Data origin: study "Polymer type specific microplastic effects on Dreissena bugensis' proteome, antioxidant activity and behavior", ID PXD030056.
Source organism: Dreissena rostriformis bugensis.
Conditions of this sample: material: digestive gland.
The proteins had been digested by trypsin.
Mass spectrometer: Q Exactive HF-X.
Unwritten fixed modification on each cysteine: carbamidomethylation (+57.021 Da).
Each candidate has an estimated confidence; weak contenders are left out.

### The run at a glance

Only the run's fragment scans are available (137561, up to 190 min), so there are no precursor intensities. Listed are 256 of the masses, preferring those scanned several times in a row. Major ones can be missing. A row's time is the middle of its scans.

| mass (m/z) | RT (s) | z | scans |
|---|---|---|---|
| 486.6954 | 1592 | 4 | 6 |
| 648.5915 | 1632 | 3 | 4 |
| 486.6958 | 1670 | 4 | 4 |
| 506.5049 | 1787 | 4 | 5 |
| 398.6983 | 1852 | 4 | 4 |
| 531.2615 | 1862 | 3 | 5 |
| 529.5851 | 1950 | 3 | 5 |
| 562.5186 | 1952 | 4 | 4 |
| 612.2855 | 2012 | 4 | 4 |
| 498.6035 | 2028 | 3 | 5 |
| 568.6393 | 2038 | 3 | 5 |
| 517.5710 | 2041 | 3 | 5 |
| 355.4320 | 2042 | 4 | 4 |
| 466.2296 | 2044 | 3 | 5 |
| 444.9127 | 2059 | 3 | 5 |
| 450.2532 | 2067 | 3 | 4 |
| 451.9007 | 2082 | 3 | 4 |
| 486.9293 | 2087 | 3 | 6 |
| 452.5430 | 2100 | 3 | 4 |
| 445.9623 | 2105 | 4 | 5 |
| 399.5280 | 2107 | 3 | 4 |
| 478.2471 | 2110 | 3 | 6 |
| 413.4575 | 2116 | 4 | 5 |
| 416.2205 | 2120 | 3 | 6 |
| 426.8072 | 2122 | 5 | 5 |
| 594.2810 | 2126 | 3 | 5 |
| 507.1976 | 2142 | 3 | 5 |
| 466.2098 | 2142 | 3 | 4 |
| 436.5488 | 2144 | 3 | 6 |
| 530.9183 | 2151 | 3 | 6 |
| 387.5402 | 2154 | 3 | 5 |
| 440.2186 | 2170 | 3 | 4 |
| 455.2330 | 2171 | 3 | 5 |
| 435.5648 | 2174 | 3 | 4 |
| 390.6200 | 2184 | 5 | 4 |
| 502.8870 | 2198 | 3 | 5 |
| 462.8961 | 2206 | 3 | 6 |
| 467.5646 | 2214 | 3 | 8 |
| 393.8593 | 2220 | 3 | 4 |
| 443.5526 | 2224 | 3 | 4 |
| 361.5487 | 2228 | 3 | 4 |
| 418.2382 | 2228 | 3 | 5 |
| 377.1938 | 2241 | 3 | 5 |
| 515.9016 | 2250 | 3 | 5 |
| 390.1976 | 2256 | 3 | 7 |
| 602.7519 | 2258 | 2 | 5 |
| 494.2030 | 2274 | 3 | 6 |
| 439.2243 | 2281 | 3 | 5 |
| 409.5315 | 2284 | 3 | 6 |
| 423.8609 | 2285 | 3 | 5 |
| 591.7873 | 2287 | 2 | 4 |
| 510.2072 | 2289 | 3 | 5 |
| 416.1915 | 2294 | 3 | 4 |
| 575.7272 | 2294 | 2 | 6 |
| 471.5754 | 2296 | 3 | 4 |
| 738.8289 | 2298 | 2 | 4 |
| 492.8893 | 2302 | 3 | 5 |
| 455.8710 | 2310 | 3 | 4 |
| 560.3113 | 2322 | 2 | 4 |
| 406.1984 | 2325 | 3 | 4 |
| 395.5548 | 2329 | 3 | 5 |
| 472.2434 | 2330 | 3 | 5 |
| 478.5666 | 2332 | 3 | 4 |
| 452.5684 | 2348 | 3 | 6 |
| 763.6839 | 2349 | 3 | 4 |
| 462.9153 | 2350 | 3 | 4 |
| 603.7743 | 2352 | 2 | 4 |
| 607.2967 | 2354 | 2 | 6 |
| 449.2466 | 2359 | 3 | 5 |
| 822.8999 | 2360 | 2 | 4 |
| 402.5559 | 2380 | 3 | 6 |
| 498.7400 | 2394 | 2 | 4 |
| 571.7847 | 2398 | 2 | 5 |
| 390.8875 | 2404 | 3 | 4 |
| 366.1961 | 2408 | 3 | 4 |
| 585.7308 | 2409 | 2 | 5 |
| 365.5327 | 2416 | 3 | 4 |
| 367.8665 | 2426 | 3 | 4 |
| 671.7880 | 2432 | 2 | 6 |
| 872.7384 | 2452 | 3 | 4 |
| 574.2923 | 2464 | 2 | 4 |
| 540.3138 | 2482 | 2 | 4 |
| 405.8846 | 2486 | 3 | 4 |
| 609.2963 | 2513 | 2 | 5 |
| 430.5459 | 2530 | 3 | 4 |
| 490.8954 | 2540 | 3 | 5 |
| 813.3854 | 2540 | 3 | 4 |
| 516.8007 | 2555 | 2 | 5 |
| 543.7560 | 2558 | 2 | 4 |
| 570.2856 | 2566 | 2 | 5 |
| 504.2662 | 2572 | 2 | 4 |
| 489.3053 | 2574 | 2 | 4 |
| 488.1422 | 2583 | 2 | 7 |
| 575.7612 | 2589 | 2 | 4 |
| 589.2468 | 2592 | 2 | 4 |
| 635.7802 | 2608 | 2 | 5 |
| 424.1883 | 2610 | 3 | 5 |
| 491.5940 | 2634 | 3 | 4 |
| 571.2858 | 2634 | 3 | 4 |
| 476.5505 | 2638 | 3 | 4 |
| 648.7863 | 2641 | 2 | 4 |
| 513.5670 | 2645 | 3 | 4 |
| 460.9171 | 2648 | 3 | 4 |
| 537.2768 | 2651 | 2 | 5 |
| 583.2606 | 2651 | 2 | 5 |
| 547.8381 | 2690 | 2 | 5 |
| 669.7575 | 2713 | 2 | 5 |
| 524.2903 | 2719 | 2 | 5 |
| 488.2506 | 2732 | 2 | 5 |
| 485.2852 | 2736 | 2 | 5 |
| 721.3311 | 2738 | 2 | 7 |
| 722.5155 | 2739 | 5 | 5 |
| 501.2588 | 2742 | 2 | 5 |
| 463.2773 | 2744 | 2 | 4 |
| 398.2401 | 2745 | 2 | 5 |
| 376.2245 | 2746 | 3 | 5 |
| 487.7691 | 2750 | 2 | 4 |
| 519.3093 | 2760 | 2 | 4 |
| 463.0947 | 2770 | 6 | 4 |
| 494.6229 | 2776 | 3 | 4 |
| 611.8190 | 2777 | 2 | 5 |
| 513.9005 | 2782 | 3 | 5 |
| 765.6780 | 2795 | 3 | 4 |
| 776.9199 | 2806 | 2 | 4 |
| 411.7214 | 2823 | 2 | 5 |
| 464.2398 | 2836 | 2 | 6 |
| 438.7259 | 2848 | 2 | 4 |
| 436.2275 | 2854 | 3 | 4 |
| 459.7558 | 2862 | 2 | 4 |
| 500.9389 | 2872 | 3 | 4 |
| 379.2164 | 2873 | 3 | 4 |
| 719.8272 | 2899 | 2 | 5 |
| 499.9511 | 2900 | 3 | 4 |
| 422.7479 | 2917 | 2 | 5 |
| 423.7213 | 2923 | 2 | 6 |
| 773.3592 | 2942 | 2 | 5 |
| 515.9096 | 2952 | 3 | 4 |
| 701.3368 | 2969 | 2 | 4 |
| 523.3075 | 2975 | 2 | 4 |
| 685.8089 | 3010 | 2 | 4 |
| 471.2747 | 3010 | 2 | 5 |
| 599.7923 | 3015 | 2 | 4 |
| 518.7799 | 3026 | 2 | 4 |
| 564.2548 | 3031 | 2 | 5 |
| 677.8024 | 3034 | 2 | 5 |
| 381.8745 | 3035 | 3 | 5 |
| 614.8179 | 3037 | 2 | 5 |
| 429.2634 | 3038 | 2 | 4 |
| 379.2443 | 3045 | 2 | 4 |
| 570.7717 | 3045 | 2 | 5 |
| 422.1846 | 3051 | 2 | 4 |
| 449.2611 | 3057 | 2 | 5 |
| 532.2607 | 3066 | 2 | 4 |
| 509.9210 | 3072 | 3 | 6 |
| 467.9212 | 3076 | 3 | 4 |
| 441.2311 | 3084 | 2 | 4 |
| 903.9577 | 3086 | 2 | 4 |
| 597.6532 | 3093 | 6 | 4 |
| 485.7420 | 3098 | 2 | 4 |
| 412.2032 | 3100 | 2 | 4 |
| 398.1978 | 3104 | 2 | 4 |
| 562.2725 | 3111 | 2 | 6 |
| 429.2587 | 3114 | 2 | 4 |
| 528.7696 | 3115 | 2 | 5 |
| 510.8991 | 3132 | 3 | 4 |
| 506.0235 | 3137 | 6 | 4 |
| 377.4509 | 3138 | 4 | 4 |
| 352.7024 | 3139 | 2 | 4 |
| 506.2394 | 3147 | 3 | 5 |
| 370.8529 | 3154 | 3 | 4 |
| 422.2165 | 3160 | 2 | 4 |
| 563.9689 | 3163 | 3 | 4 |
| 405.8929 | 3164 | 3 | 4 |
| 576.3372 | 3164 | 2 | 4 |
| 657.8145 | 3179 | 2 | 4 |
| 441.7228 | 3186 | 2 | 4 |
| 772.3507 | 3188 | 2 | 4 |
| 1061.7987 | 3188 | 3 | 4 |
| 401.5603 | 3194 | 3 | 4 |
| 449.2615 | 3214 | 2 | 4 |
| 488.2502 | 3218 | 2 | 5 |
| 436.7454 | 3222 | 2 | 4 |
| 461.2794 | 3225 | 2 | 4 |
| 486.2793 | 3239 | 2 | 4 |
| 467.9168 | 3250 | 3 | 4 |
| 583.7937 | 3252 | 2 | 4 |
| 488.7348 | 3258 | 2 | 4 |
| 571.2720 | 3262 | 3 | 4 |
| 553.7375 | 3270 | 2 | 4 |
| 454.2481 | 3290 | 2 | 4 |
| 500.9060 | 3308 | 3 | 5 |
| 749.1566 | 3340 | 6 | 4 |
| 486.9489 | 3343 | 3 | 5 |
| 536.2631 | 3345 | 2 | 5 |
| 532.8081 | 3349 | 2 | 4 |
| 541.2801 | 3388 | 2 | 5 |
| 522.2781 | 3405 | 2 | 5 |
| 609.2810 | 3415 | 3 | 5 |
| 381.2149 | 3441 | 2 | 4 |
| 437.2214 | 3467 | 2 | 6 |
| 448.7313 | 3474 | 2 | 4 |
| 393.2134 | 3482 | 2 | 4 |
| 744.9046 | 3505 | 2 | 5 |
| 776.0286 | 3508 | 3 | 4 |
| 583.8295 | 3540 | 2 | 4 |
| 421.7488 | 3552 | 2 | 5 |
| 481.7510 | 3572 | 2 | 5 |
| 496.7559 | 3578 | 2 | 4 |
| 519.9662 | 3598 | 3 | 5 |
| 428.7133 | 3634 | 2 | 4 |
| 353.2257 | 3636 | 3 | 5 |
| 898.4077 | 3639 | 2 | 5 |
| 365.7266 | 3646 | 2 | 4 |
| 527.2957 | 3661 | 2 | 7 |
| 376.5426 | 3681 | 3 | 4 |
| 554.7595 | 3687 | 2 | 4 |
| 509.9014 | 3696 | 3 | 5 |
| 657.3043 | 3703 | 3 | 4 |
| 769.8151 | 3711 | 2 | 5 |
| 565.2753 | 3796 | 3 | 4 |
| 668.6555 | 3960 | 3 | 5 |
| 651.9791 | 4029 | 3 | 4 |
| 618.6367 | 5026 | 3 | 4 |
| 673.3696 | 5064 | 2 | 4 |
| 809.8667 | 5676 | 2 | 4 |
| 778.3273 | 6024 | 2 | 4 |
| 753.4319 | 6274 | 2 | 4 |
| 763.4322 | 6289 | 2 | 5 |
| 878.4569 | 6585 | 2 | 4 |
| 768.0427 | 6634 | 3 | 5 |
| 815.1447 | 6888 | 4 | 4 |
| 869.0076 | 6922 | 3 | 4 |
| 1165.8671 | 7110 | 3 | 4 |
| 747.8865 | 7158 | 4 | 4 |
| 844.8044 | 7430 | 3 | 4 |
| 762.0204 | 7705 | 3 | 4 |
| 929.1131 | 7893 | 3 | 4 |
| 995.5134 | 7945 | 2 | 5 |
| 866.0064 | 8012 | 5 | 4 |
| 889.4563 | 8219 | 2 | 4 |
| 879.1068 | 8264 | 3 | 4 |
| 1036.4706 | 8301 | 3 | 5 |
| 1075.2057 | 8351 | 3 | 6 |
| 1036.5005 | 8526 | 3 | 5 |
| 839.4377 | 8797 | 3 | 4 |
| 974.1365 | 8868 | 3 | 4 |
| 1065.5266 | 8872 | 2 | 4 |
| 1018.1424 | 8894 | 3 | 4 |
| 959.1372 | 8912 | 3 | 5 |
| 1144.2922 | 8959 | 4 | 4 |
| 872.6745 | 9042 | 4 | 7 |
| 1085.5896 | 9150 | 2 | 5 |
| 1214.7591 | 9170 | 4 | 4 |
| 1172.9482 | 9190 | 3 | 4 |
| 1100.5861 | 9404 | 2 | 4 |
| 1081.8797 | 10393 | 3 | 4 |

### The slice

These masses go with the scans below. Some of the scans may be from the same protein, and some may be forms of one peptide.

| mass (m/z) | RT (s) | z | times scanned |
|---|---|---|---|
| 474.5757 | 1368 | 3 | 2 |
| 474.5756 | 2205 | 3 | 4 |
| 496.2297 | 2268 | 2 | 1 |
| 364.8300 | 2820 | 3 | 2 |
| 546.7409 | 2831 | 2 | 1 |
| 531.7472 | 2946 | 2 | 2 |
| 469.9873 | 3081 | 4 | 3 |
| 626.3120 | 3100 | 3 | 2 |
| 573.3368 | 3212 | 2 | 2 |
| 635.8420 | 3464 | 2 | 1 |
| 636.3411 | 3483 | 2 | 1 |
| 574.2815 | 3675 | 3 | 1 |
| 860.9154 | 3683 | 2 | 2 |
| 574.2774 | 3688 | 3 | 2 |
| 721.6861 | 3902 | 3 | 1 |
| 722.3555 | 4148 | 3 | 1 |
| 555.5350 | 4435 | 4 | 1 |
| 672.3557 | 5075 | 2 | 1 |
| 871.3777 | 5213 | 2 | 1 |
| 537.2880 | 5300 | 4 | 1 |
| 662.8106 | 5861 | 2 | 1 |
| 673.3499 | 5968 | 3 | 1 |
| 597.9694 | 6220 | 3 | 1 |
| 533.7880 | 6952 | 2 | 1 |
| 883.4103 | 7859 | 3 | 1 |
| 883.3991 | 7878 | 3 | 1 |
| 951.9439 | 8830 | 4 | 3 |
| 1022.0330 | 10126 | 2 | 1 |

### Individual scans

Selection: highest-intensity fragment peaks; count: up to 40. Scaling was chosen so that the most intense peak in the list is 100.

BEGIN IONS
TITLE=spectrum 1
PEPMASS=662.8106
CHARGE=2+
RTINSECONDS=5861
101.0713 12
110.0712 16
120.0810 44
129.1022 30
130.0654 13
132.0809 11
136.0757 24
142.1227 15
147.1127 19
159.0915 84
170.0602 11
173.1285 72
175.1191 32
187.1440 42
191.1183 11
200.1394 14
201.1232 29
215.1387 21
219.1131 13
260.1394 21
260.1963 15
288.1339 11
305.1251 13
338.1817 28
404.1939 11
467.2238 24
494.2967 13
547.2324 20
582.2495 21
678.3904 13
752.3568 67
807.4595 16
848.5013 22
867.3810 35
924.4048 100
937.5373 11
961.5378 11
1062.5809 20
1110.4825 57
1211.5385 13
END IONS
Top hit: ITWGDGLDEYR, very high
Protein: Uncharacterized protein (DPMN_027140, A0A9D4LU75, Dreissena polymorpha)
Labelled peaks: 136.0757 [immonium Y] | 159.0915 [immonium W] | 175.1191 [y1] | 187.1440 [a2] | 215.1387 [b2] | 260.1394 [int(TW-CO)] | 288.1339 [int(TW)] | 338.1817 [y2] | 467.2238 [y3] | 547.2324 [y9-NH3^2] | 582.2495 [y4] | 752.3568 [y6] | 867.3810 [y7] | 924.4048 [y8] | 1110.4825 [y9] | 1211.5385 [y10]

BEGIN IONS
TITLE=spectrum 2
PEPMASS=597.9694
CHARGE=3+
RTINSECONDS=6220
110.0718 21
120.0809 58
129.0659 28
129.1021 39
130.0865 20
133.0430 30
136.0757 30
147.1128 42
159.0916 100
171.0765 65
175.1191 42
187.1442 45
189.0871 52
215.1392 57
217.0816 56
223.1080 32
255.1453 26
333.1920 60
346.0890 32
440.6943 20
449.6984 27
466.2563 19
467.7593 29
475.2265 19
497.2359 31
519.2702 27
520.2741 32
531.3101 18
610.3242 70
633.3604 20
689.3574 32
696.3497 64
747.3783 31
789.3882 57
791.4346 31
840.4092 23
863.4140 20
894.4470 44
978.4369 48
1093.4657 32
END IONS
Top hit: ITWGDGLDEYRLTPR, high
Protein: Uncharacterized protein (DPMN_027140, A0A9D4LU75, Dreissena polymorpha)
Labelled peaks: 136.0757 [immonium Y] | 159.0916 [immonium W] | 175.1191 [y1] | 187.1442 [a2] | 215.1392 [b2] | 255.1453 [y2-NH3] | 467.7593 [y7^2] | 610.3242 [y10^2] | 696.3497 [y12^2] | 789.3882 [y13^2]

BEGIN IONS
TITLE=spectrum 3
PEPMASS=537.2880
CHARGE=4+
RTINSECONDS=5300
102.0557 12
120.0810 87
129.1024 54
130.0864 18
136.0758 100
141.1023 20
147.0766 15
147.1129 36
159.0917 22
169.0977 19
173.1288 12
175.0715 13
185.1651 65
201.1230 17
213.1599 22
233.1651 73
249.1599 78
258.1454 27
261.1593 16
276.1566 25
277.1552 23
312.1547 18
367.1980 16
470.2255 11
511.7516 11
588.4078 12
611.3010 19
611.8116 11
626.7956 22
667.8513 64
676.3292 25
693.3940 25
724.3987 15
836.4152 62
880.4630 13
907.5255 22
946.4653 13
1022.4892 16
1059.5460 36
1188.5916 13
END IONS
Top hit: LVSSDDVGRDEASVQSLLKK, low
Protein: Uncharacterized protein (DPMN_099619, A0A9D4LGQ5, Dreissena polymorpha), if the peptide is right
Labelled peaks: 102.0557 [immonium E] | 129.1024 [y1-H2O] | 130.0864 [y1-NH3] | 147.1129 [y1] | 185.1651 [a2] | 213.1599 [b2] | 588.4078 [y5] | 880.4630 [y16^2]

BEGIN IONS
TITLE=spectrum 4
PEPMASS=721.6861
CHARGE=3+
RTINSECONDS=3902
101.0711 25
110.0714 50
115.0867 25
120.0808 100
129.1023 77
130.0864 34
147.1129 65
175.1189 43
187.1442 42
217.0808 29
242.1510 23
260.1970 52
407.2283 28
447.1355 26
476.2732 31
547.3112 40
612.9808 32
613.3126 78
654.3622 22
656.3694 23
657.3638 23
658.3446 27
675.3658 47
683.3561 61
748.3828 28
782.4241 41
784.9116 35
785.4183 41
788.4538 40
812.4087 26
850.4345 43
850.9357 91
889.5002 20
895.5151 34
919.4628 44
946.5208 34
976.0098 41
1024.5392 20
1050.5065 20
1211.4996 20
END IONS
Top hit: AAFNHFDKDGNGTIQASELK, high
Protein: EF-hand domain-containing protein (DPMN_183237, A0A9D4I6W0, Dreissena polymorpha)
Labelled peaks: 101.0711 [immonium Q] | 110.0714 [immonium H] | 115.0867 [a2] | 120.0808 [immonium F] | 129.1023 [y1-H2O] | 130.0864 [y1-NH3] | 147.1129 [y1] | 260.1970 [y2] | 476.2732 [y4] | 547.3112 [y5] | 657.3638 [y6-H2O] | 658.3446 [y6-NH3] | 675.3658 [y6] | 788.4538 [y7] | 889.5002 [y8] | 946.5208 [y9]

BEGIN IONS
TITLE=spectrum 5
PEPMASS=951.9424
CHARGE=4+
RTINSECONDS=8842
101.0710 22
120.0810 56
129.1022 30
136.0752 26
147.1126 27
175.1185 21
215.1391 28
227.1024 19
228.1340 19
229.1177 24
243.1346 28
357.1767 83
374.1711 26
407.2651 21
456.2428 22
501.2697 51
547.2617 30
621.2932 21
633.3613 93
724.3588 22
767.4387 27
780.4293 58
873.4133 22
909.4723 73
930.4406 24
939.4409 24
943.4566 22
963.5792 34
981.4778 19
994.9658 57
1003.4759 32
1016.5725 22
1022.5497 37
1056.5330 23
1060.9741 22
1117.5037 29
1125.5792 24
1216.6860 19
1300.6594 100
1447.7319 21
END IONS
Top hit: QLGQHPTNEELRDMINEMDSDGNGTIEFPEFIK, low
Protein: EF-hand domain-containing protein (DPMN_183237, A0A9D4I6W0, Dreissena polymorpha), if the peptide is right
Labelled peaks: 101.0710 [a1] | 120.0810 [immonium F] | 129.1022 [y1-H2O] | 147.1126 [y1] | 215.1391 [int(TI)] | 227.1024 [int(PE)] | 228.1340 [int(IN)] | 243.1346 [int(EL)] | 357.1767 [int(INE)] | 374.1711 [int(EFP)] | 407.2651 [y3] | 547.2617 [b5-NH3] | 633.3613 [y5] | 780.4293 [y6] | 873.4133 [b15-NH3^2] | 909.4723 [y7] | 930.4406 [b16-NH3^2] | 994.9658 [b17-NH3^2] | 1003.4759 [b17^2] | 1022.5497 [y8]

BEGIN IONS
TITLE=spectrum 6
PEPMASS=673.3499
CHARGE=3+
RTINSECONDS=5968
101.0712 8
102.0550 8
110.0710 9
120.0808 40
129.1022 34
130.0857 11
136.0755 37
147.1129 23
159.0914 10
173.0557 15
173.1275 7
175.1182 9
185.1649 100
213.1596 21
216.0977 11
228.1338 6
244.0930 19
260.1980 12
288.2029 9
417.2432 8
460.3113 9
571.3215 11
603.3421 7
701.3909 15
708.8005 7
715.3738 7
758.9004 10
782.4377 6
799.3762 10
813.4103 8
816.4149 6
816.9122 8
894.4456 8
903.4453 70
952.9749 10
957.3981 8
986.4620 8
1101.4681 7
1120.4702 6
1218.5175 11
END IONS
Top hit: LVSSDDVGRDEASVQSLLK, high
Protein: Uncharacterized protein (DPMN_099619, A0A9D4LGQ5, Dreissena polymorpha)
Labelled peaks: 101.0712 [immonium Q] | 102.0550 [immonium E] | 129.1022 [y1-H2O] | 130.0857 [y1-NH3] | 147.1129 [y1] | 185.1649 [a2] | 213.1596 [b2] | 216.0977 [int(QS)] | 228.1338 [int(VQ)] | 260.1980 [y2] | 460.3113 [y4] | 701.3909 [y13^2] | 758.9004 [y14^2] | 816.4149 [y15^2] | 816.9122 [y15^2+i] | 894.4456 [y17-H2O^2] | 903.4453 [y17^2] | 952.9749 [y18^2]

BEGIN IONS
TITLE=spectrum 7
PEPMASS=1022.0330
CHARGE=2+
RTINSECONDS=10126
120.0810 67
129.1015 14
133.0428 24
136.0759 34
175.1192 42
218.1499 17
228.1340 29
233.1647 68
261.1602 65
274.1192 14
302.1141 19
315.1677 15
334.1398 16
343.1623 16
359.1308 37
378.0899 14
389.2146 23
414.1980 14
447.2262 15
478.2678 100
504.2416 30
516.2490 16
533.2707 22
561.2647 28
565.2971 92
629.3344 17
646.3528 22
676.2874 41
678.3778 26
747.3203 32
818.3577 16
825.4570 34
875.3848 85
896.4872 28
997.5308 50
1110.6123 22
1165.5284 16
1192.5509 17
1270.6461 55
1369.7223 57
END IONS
Top hit: LFADGGIVCITAFISPYAK, very high
Protein: Uncharacterized protein (DPMN_027140, A0A9D4LU75, Dreissena polymorpha)
Labelled peaks: 120.0810 [immonium F] | 129.1015 [y1-H2O] | 133.0428 [immonium C(cam)] | 136.0759 [immonium Y] | 218.1499 [y2] | 228.1340 [int(GGI)] | 233.1647 [a2] | 261.1602 [b2] | 274.1192 [int(CI)] | 334.1398 [int(FAD)] | 343.1623 [int(DGGI)] | 447.2262 [b4] | 478.2678 [y4] | 504.2416 [b5] | 533.2707 [a6] | 561.2647 [b6] | 565.2971 [y5] | 678.3778 [y6] | 825.4570 [y7] | 896.4872 [y8] | 997.5308 [y9] | 1110.6123 [y10] | 1270.6461 [y11] | 1369.7223 [y12]

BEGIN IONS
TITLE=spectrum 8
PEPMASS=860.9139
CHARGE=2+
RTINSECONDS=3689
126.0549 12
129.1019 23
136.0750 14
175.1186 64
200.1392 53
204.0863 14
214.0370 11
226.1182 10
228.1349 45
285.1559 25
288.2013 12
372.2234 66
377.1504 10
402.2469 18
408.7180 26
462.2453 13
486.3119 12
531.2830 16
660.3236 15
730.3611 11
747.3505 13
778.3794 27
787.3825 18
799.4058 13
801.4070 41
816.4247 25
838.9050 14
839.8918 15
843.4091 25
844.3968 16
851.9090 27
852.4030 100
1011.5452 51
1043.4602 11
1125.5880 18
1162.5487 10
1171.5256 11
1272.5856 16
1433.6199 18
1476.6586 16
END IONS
Top hit: NLGFTQEDREENIR, very high
Protein: Uncharacterized protein (DPMN_027140, A0A9D4LU75, Dreissena polymorpha)
Labelled peaks: 175.1186 [y1] | 200.1392 [a2] | 228.1349 [b2] | 285.1559 [b3] | 288.2013 [y2] | 402.2469 [y3] | 531.2830 [y4] | 660.3236 [y5] | 747.3505 [y12^2] | 799.4058 [y6-NH3] | 816.4247 [y6] | 851.9090 [parent-H2O^2] | 852.4030 [parent-NH3^2] | 1043.4602 [y8-NH3] | 1171.5256 [y9-NH3] | 1272.5856 [y10-NH3] | 1433.6199 [b12] | 1476.6586 [y12-NH3]

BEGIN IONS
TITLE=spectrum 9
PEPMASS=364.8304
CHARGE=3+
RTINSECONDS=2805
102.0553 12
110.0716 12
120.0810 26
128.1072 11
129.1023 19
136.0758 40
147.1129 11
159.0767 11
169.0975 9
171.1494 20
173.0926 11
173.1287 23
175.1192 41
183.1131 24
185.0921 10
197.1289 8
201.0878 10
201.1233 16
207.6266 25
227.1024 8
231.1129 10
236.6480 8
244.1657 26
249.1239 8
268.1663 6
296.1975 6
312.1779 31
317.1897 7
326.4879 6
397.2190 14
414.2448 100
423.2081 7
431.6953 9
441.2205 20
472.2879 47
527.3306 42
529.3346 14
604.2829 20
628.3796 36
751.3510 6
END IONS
Top hit: DPEFYEHR, very high
Protein: Uncharacterized protein (DPMN_027140, A0A9D4LU75, Dreissena polymorpha)
Labelled peaks: 102.0553 [immonium E] | 110.0716 [immonium H] | 120.0810 [immonium F] | 136.0758 [immonium Y] | 175.1192 [y1] | 185.0921 [a2] | 312.1779 [y2] | 326.4879 [y7^3] | 423.2081 [y3-H2O] | 431.6953 [y6-H2O^2] | 441.2205 [y3] | 604.2829 [y4] | 751.3510 [y5]

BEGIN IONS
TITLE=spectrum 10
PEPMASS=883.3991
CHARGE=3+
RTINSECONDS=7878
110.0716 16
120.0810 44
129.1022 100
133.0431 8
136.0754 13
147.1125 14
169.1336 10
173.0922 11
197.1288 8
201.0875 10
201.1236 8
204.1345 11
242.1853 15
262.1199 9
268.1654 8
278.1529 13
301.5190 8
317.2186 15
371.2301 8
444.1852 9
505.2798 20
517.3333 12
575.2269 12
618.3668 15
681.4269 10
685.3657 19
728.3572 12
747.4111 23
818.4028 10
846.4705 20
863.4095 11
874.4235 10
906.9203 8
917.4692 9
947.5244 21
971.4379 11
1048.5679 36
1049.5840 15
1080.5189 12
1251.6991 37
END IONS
Top hit: EAFNMFDKDGDGCITTVELGAVMK, high
Protein: EF-hand domain-containing protein (DPMN_183237, A0A9D4I6W0, Dreissena polymorpha)
Labelled peaks: 120.0810 [immonium F] | 129.1022 [y1-H2O] | 133.0431 [immonium C(cam)] | 147.1125 [y1] | 173.0922 [a2] | 201.0875 [b2] | 278.1529 [y2] | 444.1852 [b4-H2O] | 505.2798 [y5] | 575.2269 [b5-H2O] | 618.3668 [y6] | 747.4111 [y7] | 846.4705 [y8] | 947.5244 [y9] | 1048.5679 [y10]

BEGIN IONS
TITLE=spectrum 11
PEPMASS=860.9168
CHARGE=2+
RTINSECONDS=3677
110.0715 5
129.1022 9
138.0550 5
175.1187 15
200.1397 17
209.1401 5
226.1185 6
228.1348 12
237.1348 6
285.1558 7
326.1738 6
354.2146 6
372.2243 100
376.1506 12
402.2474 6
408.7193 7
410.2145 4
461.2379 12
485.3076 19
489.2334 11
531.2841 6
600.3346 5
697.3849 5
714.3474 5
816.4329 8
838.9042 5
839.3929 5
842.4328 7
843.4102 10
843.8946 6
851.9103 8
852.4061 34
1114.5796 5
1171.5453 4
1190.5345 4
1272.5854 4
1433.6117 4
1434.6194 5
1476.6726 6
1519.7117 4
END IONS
The same precursor as scan 8 and at about the same time. The peaks in common include scan 8's b2, b3, b12, y1, y3, y4 and y6.
Top hit: NLGFTQEDREENIR, very high
Protein: Uncharacterized protein (DPMN_027140, A0A9D4LU75, Dreissena polymorpha)
Labelled peaks: 175.1187 [y1] | 200.1397 [a2] | 228.1348 [b2] | 285.1558 [b3] | 402.2474 [y3] | 531.2841 [y4] | 816.4329 [y6] | 851.9103 [parent-H2O^2] | 852.4061 [parent-NH3^2] | 1171.5453 [y9-NH3] | 1190.5345 [b10] | 1272.5854 [y10-NH3] | 1433.6117 [b12] | 1434.6194 [b12+i] | 1476.6726 [y12-NH3]

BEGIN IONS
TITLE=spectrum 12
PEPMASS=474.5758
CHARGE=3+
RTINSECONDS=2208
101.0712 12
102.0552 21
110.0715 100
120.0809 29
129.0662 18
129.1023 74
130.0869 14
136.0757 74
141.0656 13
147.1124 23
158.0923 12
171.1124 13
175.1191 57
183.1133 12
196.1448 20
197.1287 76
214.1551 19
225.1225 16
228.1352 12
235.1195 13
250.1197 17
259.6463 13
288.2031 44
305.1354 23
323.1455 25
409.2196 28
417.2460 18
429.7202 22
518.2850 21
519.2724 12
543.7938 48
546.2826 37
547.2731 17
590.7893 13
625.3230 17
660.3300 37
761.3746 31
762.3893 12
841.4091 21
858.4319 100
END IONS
Top hit: QLGQHPTNEELR, very high
Protein: EF-hand domain-containing protein (DPMN_183237, A0A9D4I6W0, Dreissena polymorpha)
Labelled peaks: 101.0712 [a1] | 102.0552 [immonium E] | 110.0715 [immonium H] | 158.0923 [y1-NH3] | 171.1124 [int(LG)] | 175.1191 [y1] | 214.1551 [a2] | 225.1225 [b2-NH3] | 235.1195 [int(HP)] | 288.2031 [y2] | 323.1455 [int(GQH)] | 409.2196 [b4-H2O] | 417.2460 [y3] | 429.7202 [y7^2] | 546.2826 [y4] | 590.7893 [y10^2] | 660.3300 [y5] | 761.3746 [y6] | 762.3893 [b7] | 841.4091 [y7-NH3] | 858.4319 [y7]

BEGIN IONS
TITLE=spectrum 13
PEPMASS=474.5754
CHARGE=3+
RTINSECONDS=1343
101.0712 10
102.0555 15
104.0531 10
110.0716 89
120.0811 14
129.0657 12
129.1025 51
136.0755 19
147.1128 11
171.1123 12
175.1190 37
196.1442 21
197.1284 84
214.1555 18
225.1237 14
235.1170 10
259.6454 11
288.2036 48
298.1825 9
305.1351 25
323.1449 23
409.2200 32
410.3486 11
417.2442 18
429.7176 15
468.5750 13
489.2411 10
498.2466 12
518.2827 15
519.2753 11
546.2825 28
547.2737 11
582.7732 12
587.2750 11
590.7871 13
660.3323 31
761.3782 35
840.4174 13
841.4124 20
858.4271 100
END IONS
Same precursor as scan 12, but 14 min earlier. Recurring here: that scan's y2, y3, y4, y5, y6, y7, y7^2 and y10^2.
Top hit: QLGQHPTNEELR, very high
Protein: EF-hand domain-containing protein (DPMN_183237, A0A9D4I6W0, Dreissena polymorpha)
Labelled peaks: 101.0712 [a1] | 102.0555 [immonium E] | 110.0716 [immonium H] | 171.1123 [int(LG)] | 175.1190 [y1] | 214.1555 [a2] | 225.1237 [b2-NH3] | 235.1170 [int(HP)] | 288.2036 [y2] | 323.1449 [int(GQH)] | 409.2200 [b4-H2O] | 417.2442 [y3] | 429.7176 [y7^2] | 468.5750 [parent-H2O^3] | 489.2411 [y8-H2O^2] | 498.2466 [y8^2] | 546.2825 [y4] | 590.7871 [y10^2] | 660.3323 [y5] | 761.3782 [y6] | 840.4174 [y7-H2O] | 841.4124 [y7-NH3] | 858.4271 [y7]

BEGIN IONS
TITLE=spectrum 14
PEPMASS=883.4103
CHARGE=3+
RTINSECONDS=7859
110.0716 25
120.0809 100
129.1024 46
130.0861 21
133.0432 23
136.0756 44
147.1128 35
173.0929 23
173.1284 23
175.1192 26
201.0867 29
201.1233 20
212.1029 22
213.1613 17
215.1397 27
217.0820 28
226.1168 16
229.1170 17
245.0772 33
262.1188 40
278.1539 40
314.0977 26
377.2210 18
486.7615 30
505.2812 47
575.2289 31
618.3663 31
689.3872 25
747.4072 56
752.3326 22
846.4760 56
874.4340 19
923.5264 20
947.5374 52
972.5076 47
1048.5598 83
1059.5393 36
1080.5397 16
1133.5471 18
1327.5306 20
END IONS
The same precursor as scan 10 and at about the same time. Recurring here: scan 10's b2, y1, y2, y5, y6, y7, y8 and y10.
Top hit: EAFNMFDKDGDGCITTVELGAVMK, high
Protein: EF-hand domain-containing protein (DPMN_183237, A0A9D4I6W0, Dreissena polymorpha)
Labelled peaks: 120.0809 [immonium F] | 129.1024 [y1-H2O] | 130.0861 [y1-NH3] | 133.0432 [immonium C(cam)] | 147.1128 [y1] | 173.0929 [a2] | 173.1284 [int(TV-CO)] | 201.0867 [b2] | 201.1233 [int(TV)] | 215.1397 [int(IT)] | 229.1170 [int(VE)] | 262.1188 [int(FN)] | 278.1539 [y2] | 377.2210 [y3] | 505.2812 [y5] | 575.2289 [b5-H2O] | 618.3663 [y6] | 747.4072 [y7] | 846.4760 [y8] | 1048.5598 [y10] | 1327.5306 [b12]

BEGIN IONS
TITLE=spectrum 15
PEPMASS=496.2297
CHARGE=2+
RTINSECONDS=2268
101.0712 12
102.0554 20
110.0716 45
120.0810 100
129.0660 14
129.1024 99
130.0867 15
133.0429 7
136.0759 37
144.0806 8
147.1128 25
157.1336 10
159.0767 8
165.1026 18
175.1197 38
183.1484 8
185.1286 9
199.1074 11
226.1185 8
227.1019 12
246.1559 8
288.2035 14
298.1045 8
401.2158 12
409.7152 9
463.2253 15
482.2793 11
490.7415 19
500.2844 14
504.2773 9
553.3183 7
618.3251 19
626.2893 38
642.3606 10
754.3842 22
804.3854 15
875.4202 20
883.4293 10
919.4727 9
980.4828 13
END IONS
Top hit: no peptide assigned

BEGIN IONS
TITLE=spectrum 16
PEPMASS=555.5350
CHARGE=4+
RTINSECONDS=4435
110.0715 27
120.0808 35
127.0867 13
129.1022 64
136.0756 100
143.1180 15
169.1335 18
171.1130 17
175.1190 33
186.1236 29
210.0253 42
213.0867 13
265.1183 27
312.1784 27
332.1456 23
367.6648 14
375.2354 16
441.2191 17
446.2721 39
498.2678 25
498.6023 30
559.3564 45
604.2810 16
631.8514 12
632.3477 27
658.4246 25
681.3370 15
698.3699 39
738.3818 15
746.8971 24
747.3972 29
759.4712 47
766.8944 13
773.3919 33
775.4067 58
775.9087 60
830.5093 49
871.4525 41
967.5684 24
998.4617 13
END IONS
Top hit: none found

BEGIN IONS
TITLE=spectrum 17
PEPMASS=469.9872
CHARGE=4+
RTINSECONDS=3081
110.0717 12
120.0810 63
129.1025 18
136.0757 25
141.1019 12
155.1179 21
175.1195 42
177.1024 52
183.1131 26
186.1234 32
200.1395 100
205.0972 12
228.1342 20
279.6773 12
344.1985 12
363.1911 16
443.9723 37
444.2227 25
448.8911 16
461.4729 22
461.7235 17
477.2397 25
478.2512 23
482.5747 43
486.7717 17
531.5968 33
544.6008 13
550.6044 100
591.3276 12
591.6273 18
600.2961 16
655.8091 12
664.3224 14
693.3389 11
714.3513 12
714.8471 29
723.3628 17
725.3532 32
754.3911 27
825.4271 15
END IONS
Top hit: NLGFTQEDREENIRR, very high
Protein: Uncharacterized protein (DPMN_027140, A0A9D4LU75, Dreissena polymorpha)
Labelled peaks: 120.0810 [immonium F] | 175.1195 [y1] | 177.1024 [int(GF-CO)] | 200.1395 [a2] | 205.0972 [int(GF)] | 228.1342 [b2] | 279.6773 [y4^2] | 344.1985 [y5^2] | 363.1911 [y8^3] | 448.8911 [y10^3] | 482.5747 [y11^3] | 486.7717 [y7^2] | 531.5968 [y12^3] | 550.6044 [y13^3] | 600.2961 [y9-NH3^2] | 664.3224 [y10-NH3^2] | 714.3513 [y11-H2O^2] | 714.8471 [y11-NH3^2] | 723.3628 [y11^2]

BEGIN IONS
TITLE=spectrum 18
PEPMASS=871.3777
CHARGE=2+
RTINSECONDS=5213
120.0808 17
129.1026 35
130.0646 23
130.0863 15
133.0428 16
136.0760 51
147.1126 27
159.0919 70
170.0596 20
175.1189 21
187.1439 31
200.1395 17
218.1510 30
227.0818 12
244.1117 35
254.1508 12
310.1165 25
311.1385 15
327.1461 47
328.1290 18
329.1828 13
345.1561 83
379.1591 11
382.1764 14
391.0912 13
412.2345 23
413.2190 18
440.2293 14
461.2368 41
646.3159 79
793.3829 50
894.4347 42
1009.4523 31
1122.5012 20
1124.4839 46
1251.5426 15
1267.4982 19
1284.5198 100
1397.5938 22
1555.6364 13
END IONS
Top hit: WGTICDDGFDDLEAK, high
Protein: SRCR domain-containing protein (DPMN_035915, A0A9D4MAI9, Dreissena polymorpha)
Labelled peaks: 120.0808 [immonium F] | 129.1026 [y1-H2O] | 130.0863 [y1-NH3] | 133.0428 [immonium C(cam)] | 147.1126 [y1] | 159.0919 [immonium W] | 200.1395 [y2-H2O] | 218.1510 [y2] | 244.1117 [b2] | 327.1461 [b3-H2O] | 329.1828 [y3-H2O] | 345.1561 [b3] | 391.0912 [int(CDD)] | 440.2293 [b4-H2O] | 894.4347 [y8] | 1009.4523 [y9] | 1124.4839 [y10] | 1267.4982 [y11-NH3] | 1284.5198 [y11] | 1397.5938 [y12] | 1555.6364 [y14]

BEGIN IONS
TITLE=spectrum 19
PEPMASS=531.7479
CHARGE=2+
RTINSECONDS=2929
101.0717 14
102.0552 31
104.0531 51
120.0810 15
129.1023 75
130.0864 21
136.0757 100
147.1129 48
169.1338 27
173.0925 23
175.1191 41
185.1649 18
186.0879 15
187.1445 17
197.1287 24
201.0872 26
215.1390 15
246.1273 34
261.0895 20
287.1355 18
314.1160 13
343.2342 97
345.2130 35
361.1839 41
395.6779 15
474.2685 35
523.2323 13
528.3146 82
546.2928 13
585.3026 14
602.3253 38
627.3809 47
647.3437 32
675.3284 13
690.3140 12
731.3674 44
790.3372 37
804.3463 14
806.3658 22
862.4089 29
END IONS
Top hit: EAMEQLGER, very high
Protein: EF-hand domain-containing protein (DPMN_183237, A0A9D4I6W0, Dreissena polymorpha)
Labelled peaks: 101.0717 [immonium Q] | 102.0552 [a1] | 104.0531 [immonium M] | 173.0925 [a2] | 175.1191 [y1] | 201.0872 [b2] | 287.1355 [y2-NH3] | 314.1160 [b3-H2O] | 361.1839 [y3] | 474.2685 [y4] | 523.2323 [parent-NH3^2] | 585.3026 [y5-NH3] | 602.3253 [y5] | 731.3674 [y6] | 862.4089 [y7]
Looks chimeric with: MKETAENYVGQPVK/3 at m/z 531.94, with 147.1129 [y1] | 343.2342 [y3] | 528.3146 [y5] | 627.3809 [y6] | 690.3140 [b6]

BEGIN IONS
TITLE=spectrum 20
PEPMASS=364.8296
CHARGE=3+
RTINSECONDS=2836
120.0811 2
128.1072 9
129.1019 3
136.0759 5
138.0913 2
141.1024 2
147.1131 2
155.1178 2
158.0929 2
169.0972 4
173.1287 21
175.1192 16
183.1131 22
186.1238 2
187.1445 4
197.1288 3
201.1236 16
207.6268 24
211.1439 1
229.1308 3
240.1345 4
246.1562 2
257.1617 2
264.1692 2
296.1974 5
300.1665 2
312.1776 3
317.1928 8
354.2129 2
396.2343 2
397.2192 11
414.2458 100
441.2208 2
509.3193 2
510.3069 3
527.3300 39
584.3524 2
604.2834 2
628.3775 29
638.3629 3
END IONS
The same precursor as scan 9. The peaks in common include that scan's y1, y2, y3 and y4.
Top hit: DPEFYEHR, high
Protein: Uncharacterized protein (DPMN_027140, A0A9D4LU75, Dreissena polymorpha)
Labelled peaks: 120.0811 [immonium F] | 136.0759 [immonium Y] | 158.0929 [y1-NH3] | 175.1192 [y1] | 312.1776 [y2] | 441.2208 [y3] | 604.2834 [y4]

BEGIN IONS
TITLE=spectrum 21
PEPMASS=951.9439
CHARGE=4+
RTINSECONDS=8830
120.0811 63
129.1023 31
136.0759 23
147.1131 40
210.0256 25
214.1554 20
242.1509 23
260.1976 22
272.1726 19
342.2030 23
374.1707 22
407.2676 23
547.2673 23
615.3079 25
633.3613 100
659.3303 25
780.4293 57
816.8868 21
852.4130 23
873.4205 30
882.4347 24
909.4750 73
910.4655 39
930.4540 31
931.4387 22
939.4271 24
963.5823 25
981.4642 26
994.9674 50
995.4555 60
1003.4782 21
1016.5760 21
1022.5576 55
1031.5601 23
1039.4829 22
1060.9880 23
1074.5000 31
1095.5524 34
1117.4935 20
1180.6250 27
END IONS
Top hit: QLGQHPTNEELRDMINEMDSDGNGTIEFPEFIK, high
Protein: EF-hand domain-containing protein (DPMN_183237, A0A9D4I6W0, Dreissena polymorpha)
Labelled peaks: 120.0811 [immonium F] | 129.1023 [y1-H2O] | 147.1131 [y1] | 214.1554 [a2] | 242.1509 [b2] | 260.1976 [y2] | 374.1707 [int(EFP)] | 407.2676 [y3] | 547.2673 [b5-NH3] | 633.3613 [y5] | 780.4293 [y6] | 873.4205 [b15-NH3^2] | 909.4750 [y7] | 994.9674 [b17-NH3^2] | 1003.4782 [b17^2] | 1022.5576 [y8] | 1117.4935 [b10-NH3] | 1180.6250 [y10]

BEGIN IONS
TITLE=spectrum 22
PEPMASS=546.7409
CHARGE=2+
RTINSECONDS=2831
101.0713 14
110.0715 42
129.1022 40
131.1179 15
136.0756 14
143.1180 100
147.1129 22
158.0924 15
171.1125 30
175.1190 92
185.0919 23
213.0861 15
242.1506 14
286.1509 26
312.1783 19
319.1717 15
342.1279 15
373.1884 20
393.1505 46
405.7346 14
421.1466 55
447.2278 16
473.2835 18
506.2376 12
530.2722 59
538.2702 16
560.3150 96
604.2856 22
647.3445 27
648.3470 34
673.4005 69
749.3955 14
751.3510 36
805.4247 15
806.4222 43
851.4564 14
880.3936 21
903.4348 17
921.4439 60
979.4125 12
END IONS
Same neutral mass as scan 20, at another charge and at about the same time. Shared peaks include that scan's y1, y2 and y4.
Top hit: DPEFYEHR, very high
Protein: Uncharacterized protein (DPMN_027140, A0A9D4LU75, Dreissena polymorpha)
Labelled peaks: 110.0715 [immonium H] | 136.0756 [immonium Y] | 158.0924 [y1-NH3] | 175.1190 [y1] | 185.0919 [a2] | 213.0861 [b2] | 312.1783 [y2] | 342.1279 [b3] | 604.2856 [y4] | 751.3510 [y5] | 880.3936 [y6]

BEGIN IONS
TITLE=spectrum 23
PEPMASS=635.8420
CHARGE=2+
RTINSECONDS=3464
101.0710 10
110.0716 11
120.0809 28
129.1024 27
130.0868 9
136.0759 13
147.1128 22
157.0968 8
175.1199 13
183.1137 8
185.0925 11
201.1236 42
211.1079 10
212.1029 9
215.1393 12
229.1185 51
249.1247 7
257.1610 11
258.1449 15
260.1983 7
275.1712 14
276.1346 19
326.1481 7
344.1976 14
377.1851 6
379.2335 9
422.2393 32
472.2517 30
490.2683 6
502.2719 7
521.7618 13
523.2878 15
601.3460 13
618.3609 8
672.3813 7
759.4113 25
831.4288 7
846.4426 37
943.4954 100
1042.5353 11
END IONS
Top hit: EVVPSSAVNNVR, very high
Protein: Uncharacterized protein (DPMN_027140, A0A9D4LU75, Dreissena polymorpha)
Labelled peaks: 157.0968 [int(PS-CO)] | 175.1199 [y1] | 185.0925 [int(PS)] | 201.1236 [a2] | 211.1079 [b2-H2O] | 229.1185 [b2] | 257.1610 [y2-NH3] | 258.1449 [int(SAV)] | 472.2517 [y9^2] | 502.2719 [y4] | 601.3460 [y5] | 672.3813 [y6] | 759.4113 [y7] | 846.4426 [y8] | 943.4954 [y9]

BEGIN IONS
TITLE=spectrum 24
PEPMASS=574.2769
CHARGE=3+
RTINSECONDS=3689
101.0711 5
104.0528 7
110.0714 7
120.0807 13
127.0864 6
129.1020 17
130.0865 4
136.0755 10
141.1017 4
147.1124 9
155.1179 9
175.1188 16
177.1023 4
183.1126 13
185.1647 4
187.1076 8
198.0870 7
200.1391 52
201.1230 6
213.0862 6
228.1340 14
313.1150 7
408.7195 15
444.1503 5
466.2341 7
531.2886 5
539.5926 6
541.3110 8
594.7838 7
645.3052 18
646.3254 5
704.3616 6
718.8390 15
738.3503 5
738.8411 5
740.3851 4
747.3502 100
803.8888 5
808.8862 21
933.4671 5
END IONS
The same neutral mass as scan 8, in a different charge state and at about the same time. Shared peaks include scan 8's b2, y1, y4 and y12^2.
Top hit: NLGFTQEDREENIR, very high
Protein: Uncharacterized protein (DPMN_027140, A0A9D4LU75, Dreissena polymorpha)
Labelled peaks: 101.0711 [immonium Q] | 120.0807 [immonium F] | 175.1188 [y1] | 200.1391 [a2] | 228.1340 [b2] | 408.7195 [y6^2] | 466.2341 [y7^2] | 531.2886 [y4] | 594.7838 [y9^2] | 645.3052 [y10^2] | 718.8390 [y11^2] | 738.3503 [y12-H2O^2] | 738.8411 [y12-NH3^2] | 747.3502 [y12^2] | 803.8888 [y13^2]

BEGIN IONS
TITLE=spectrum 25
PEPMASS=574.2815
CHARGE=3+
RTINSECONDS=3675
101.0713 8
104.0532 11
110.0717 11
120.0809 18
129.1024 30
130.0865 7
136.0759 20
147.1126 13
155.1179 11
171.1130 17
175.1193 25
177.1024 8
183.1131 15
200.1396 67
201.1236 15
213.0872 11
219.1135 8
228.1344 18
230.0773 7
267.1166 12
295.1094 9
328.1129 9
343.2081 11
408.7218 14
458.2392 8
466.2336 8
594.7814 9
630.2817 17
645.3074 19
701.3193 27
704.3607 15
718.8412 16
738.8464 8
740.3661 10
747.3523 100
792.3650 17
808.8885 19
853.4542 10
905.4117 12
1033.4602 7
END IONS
Same neutral mass as scan 8, in a different charge state and at about the same time. The peaks in common include scan 8's b2, y1 and y12^2.
Top hit: NLGFTQEDREENIR, very high
Protein: Uncharacterized protein (DPMN_027140, A0A9D4LU75, Dreissena polymorpha)
Labelled peaks: 101.0713 [immonium Q] | 120.0809 [immonium F] | 171.1130 [int(LG)] | 175.1193 [y1] | 200.1396 [a2] | 228.1344 [b2] | 408.7218 [y6^2] | 466.2336 [y7^2] | 594.7814 [y9^2] | 645.3074 [y10^2] | 718.8412 [y11^2] | 738.8464 [y12-NH3^2] | 747.3523 [y12^2]

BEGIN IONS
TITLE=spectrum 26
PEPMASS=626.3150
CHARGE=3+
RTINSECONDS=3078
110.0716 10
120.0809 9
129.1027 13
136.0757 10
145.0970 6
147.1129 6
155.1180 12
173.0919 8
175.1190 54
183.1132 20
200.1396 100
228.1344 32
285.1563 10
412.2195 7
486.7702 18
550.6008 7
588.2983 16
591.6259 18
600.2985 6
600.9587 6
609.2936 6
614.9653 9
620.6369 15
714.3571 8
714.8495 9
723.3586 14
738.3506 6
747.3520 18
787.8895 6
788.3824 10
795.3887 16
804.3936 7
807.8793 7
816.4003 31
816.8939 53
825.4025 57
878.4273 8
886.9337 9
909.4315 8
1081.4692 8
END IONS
Same neutral mass as scan 17, at another charge and at about the same time. The peaks in common include that scan's b2, y1, y7^2, y11^2 and y13^3.
Top hit: NLGFTQEDREENIRR, high
Protein: Uncharacterized protein (DPMN_027140, A0A9D4LU75, Dreissena polymorpha)
Labelled peaks: 120.0809 [immonium F] | 175.1190 [y1] | 200.1396 [a2] | 228.1344 [b2] | 285.1563 [b3] | 486.7702 [y7^2] | 550.6008 [y13^3] | 588.2983 [y14^3] | 620.6369 [parent-NH3^3] | 714.3571 [y11-H2O^2] | 714.8495 [y11-NH3^2] | 723.3586 [y11^2] | 787.8895 [y12-H2O^2] | 788.3824 [y12-NH3^2] | 816.4003 [y13-H2O^2] | 816.8939 [y13-NH3^2] | 825.4025 [y13^2]

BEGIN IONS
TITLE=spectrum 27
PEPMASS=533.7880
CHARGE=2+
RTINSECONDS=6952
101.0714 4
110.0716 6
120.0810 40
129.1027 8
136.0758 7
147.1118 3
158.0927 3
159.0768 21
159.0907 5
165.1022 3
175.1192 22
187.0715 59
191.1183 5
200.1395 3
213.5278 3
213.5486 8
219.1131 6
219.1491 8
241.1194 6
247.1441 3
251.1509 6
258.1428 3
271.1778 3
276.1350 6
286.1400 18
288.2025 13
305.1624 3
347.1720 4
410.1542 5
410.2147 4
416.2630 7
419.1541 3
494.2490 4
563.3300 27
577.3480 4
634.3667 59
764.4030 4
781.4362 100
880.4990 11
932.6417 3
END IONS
Top hit: DAVFAFQLR, very high
Protein: Uncharacterized protein (DPMN_027140, A0A9D4LU75, Dreissena polymorpha)
Labelled peaks: 101.0714 [immonium Q] | 120.0810 [immonium F] | 158.0927 [y1-NH3] | 159.0768 [a2] | 175.1192 [y1] | 187.0715 [b2] | 191.1183 [int(FA-CO)] | 219.1131 [int(FA)] | 219.1491 [int(VF-CO)] | 247.1441 [int(VF)] | 258.1428 [a3] | 271.1778 [y2-NH3] | 276.1350 [int(FQ)] | 286.1400 [b3] | 288.2025 [y2] | 347.1720 [int(AFQ)] | 416.2630 [y3] | 563.3300 [y4] | 634.3667 [y5] | 764.4030 [y6-NH3] | 781.4362 [y6] | 880.4990 [y7]

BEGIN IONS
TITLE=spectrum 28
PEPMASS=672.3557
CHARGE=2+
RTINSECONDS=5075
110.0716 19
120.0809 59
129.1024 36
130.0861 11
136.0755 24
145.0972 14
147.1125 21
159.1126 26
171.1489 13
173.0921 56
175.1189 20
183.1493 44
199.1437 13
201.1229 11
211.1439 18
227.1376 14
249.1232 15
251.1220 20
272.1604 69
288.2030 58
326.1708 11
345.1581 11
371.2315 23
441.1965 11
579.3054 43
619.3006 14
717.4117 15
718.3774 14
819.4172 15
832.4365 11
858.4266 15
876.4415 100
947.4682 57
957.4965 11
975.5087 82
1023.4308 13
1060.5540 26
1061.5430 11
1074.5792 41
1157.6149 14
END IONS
Top hit: SVPLDDTGLEAVK, very high
Protein: Pre-mRNA-processing factor 39 (DPMN_090023, A0A9D4KYX9, Dreissena polymorpha)
Labelled peaks: 129.1024 [y1-H2O] | 130.0861 [y1-NH3] | 147.1125 [y1] | 159.1126 [a2] | 272.1604 [int(TGL)] | 326.1708 [int(PLD)] | 441.1965 [int(PLDD)] | 579.3054 [y11^2] | 717.4117 [y7] | 832.4365 [y8] | 947.4682 [y9] | 1060.5540 [y10] | 1157.6149 [y11]

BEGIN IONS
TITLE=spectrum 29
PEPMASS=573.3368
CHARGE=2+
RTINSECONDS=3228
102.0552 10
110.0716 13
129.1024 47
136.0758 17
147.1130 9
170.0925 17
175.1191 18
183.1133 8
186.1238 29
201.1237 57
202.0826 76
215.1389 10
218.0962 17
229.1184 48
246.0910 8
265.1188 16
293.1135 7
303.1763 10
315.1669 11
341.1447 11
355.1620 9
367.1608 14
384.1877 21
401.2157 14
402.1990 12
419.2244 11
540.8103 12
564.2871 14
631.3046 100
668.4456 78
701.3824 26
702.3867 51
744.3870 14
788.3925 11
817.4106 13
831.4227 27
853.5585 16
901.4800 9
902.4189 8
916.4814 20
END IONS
Top hit: unidentified

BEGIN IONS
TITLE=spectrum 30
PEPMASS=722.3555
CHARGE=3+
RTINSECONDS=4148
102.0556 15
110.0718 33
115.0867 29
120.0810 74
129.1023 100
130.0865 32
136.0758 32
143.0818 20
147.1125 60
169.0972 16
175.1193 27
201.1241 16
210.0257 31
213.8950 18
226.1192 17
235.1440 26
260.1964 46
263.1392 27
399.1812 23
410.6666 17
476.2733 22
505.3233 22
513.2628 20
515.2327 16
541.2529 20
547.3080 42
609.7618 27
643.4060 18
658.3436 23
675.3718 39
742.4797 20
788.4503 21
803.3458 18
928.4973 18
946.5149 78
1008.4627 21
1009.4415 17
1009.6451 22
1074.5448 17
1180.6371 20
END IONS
Top hit: AAFNHFDKDGNGTIQASELK picked at isotope +2, low; or AAFNHFDKDGN[Deamidated]GTIQASELK picked at isotope +1, low
Protein: EF-hand domain-containing protein (DPMN_183237, A0A9D4I6W0, Dreissena polymorpha)
Labelled peaks (top candidate): 102.0556 [immonium E] | 110.0718 [immonium H] | 115.0867 [a2] | 120.0810 [immonium F] | 129.1023 [y1-H2O] | 130.0865 [y1-NH3] | 143.0818 [b2] | 147.1125 [y1] | 260.1964 [y2] | 476.2733 [y4] | 541.2529 [b5] | 547.3080 [y5] | 658.3436 [y6-NH3] | 675.3718 [y6] | 788.4503 [y7] | 803.3458 [b7] | 928.4973 [y9-H2O] | 946.5149 [y9]

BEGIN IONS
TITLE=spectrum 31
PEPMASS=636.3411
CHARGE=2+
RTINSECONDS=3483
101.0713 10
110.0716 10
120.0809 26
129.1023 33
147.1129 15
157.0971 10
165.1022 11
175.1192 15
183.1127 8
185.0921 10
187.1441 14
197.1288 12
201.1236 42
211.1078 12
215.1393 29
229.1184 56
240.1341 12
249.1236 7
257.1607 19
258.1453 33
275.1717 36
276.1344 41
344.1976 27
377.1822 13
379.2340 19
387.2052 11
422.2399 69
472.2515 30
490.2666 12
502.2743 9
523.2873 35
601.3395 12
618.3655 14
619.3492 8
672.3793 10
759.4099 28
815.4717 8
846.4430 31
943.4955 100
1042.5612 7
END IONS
Top hit: EVVPSSAVNNVR picked at isotope +1, very high
Protein: Uncharacterized protein (DPMN_027140, A0A9D4LU75, Dreissena polymorpha)
Labelled peaks: 157.0971 [int(PS-CO)] | 175.1192 [y1] | 185.0921 [int(PS)] | 197.1288 [int(VP)] | 201.1236 [a2] | 211.1078 [b2-H2O] | 229.1184 [b2] | 240.1341 [int(SAV-H2O)] | 257.1607 [y2-NH3] | 258.1453 [int(SAV)] | 472.2515 [y9^2] | 502.2743 [y4] | 601.3395 [y5] | 672.3793 [y6] | 759.4099 [y7] | 846.4430 [y8] | 943.4955 [y9] | 1042.5612 [y10]

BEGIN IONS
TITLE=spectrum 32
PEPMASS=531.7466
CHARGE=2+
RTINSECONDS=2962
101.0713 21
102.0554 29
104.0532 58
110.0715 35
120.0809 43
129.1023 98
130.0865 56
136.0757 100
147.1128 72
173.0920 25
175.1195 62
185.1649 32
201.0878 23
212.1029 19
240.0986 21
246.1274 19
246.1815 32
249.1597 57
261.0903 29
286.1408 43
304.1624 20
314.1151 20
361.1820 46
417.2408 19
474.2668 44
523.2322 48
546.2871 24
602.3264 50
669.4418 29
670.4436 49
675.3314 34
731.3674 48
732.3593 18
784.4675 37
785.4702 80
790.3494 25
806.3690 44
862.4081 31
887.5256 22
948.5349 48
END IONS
Same precursor as scan 19. Shared peaks include that scan's b2, y1, y3, y4, y5, y6 and y7.
Top hit: EAMEQLGER, very high
Protein: EF-hand domain-containing protein (DPMN_183237, A0A9D4I6W0, Dreissena polymorpha)
Labelled peaks: 101.0713 [immonium Q] | 102.0554 [a1] | 104.0532 [immonium M] | 173.0920 [a2] | 175.1195 [y1] | 201.0878 [b2] | 304.1624 [y2] | 314.1151 [b3-H2O] | 361.1820 [y3] | 474.2668 [y4] | 523.2322 [parent-NH3^2] | 602.3264 [y5] | 731.3674 [y6] | 862.4081 [y7]

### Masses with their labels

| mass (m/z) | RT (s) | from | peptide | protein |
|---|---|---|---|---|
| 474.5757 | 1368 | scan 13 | QLGQHPTNEELR | EF-hand domain-containing protein (A0A9D4I6W0) |
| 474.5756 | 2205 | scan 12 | QLGQHPTNEELR | EF-hand domain-containing protein (A0A9D4I6W0) |
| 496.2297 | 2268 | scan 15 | unknown | - |
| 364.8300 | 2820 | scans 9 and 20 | DPEFYEHR | Uncharacterized protein (A0A9D4LU75) |
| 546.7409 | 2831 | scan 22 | DPEFYEHR | Uncharacterized protein (A0A9D4LU75) |
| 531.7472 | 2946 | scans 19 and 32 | EAMEQLGER | EF-hand domain-containing protein (A0A9D4I6W0) |
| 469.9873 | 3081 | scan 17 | NLGFTQEDREENIRR | Uncharacterized protein (A0A9D4LU75) |
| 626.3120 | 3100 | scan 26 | NLGFTQEDREENIRR | Uncharacterized protein (A0A9D4LU75) |
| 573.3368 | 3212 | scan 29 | unknown | - |
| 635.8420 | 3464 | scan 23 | EVVPSSAVNNVR | Uncharacterized protein (A0A9D4LU75) |
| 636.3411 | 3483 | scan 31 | EVVPSSAVNNVR picked at isotope +1 | Uncharacterized protein (A0A9D4LU75) |
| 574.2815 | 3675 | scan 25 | NLGFTQEDREENIR | Uncharacterized protein (A0A9D4LU75) |
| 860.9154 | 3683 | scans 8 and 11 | NLGFTQEDREENIR | Uncharacterized protein (A0A9D4LU75) |
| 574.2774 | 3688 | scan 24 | NLGFTQEDREENIR | Uncharacterized protein (A0A9D4LU75) |
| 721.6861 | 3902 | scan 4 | AAFNHFDKDGNGTIQASELK | EF-hand domain-containing protein (A0A9D4I6W0) |
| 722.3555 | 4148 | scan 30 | AAFNHFDKDGNGTIQASELK picked at isotope +2 (uncertain) | EF-hand domain-containing protein (A0A9D4I6W0) |
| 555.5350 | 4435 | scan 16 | unknown | - |
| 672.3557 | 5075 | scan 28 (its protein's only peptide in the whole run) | SVPLDDTGLEAVK | Pre-mRNA-processing factor 39 (A0A9D4KYX9) (rests on one peptide) |
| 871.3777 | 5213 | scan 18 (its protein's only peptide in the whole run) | WGTICDDGFDDLEAK | SRCR domain-containing protein (A0A9D4MAI9) (rests on one peptide) |
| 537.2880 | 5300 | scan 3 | LVSSDDVGRDEASVQSLLKK (uncertain) | Uncharacterized protein (A0A9D4LGQ5), if the peptide is right |
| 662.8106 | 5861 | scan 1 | ITWGDGLDEYR | Uncharacterized protein (A0A9D4LU75) |
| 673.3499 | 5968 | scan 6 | LVSSDDVGRDEASVQSLLK | Uncharacterized protein (A0A9D4LGQ5) |
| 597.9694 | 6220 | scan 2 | ITWGDGLDEYRLTPR | Uncharacterized protein (A0A9D4LU75) |
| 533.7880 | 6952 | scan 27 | DAVFAFQLR | Uncharacterized protein (A0A9D4LU75) |
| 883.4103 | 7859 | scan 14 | EAFNMFDKDGDGCITTVELGAVMK | EF-hand domain-containing protein (A0A9D4I6W0) |
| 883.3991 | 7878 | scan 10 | EAFNMFDKDGDGCITTVELGAVMK | EF-hand domain-containing protein (A0A9D4I6W0) |
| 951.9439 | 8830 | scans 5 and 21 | QLGQHPTNEELRDMINEMDSDGNGTIEFPEFIK | EF-hand domain-containing protein (A0A9D4I6W0) |
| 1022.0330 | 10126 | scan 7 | LFADGGIVCITAFISPYAK | Uncharacterized protein (A0A9D4LU75) |

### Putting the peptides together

- Scans 1, 2, 7, 8, 9, 11, 17, 20, 22, 23, 24, 25, 26, 27 and 31: 8 peptides of Uncharacterized protein (DPMN_027140, A0A9D4LU75, Dreissena polymorpha). These scans cover residues 81-95, 102-120, 207-218, 323-330, 370-384 and 396-404 of its 607 residues.
- Scans 4, 10, 12, 13, 14, 19, 21, 30 and 32: 5 peptides of EF-hand domain-containing protein (DPMN_183237, A0A9D4I6W0, Dreissena polymorpha). These scans cover residues 15-71 and 84-112 of its 145 residues. Scan 5 may belong here too.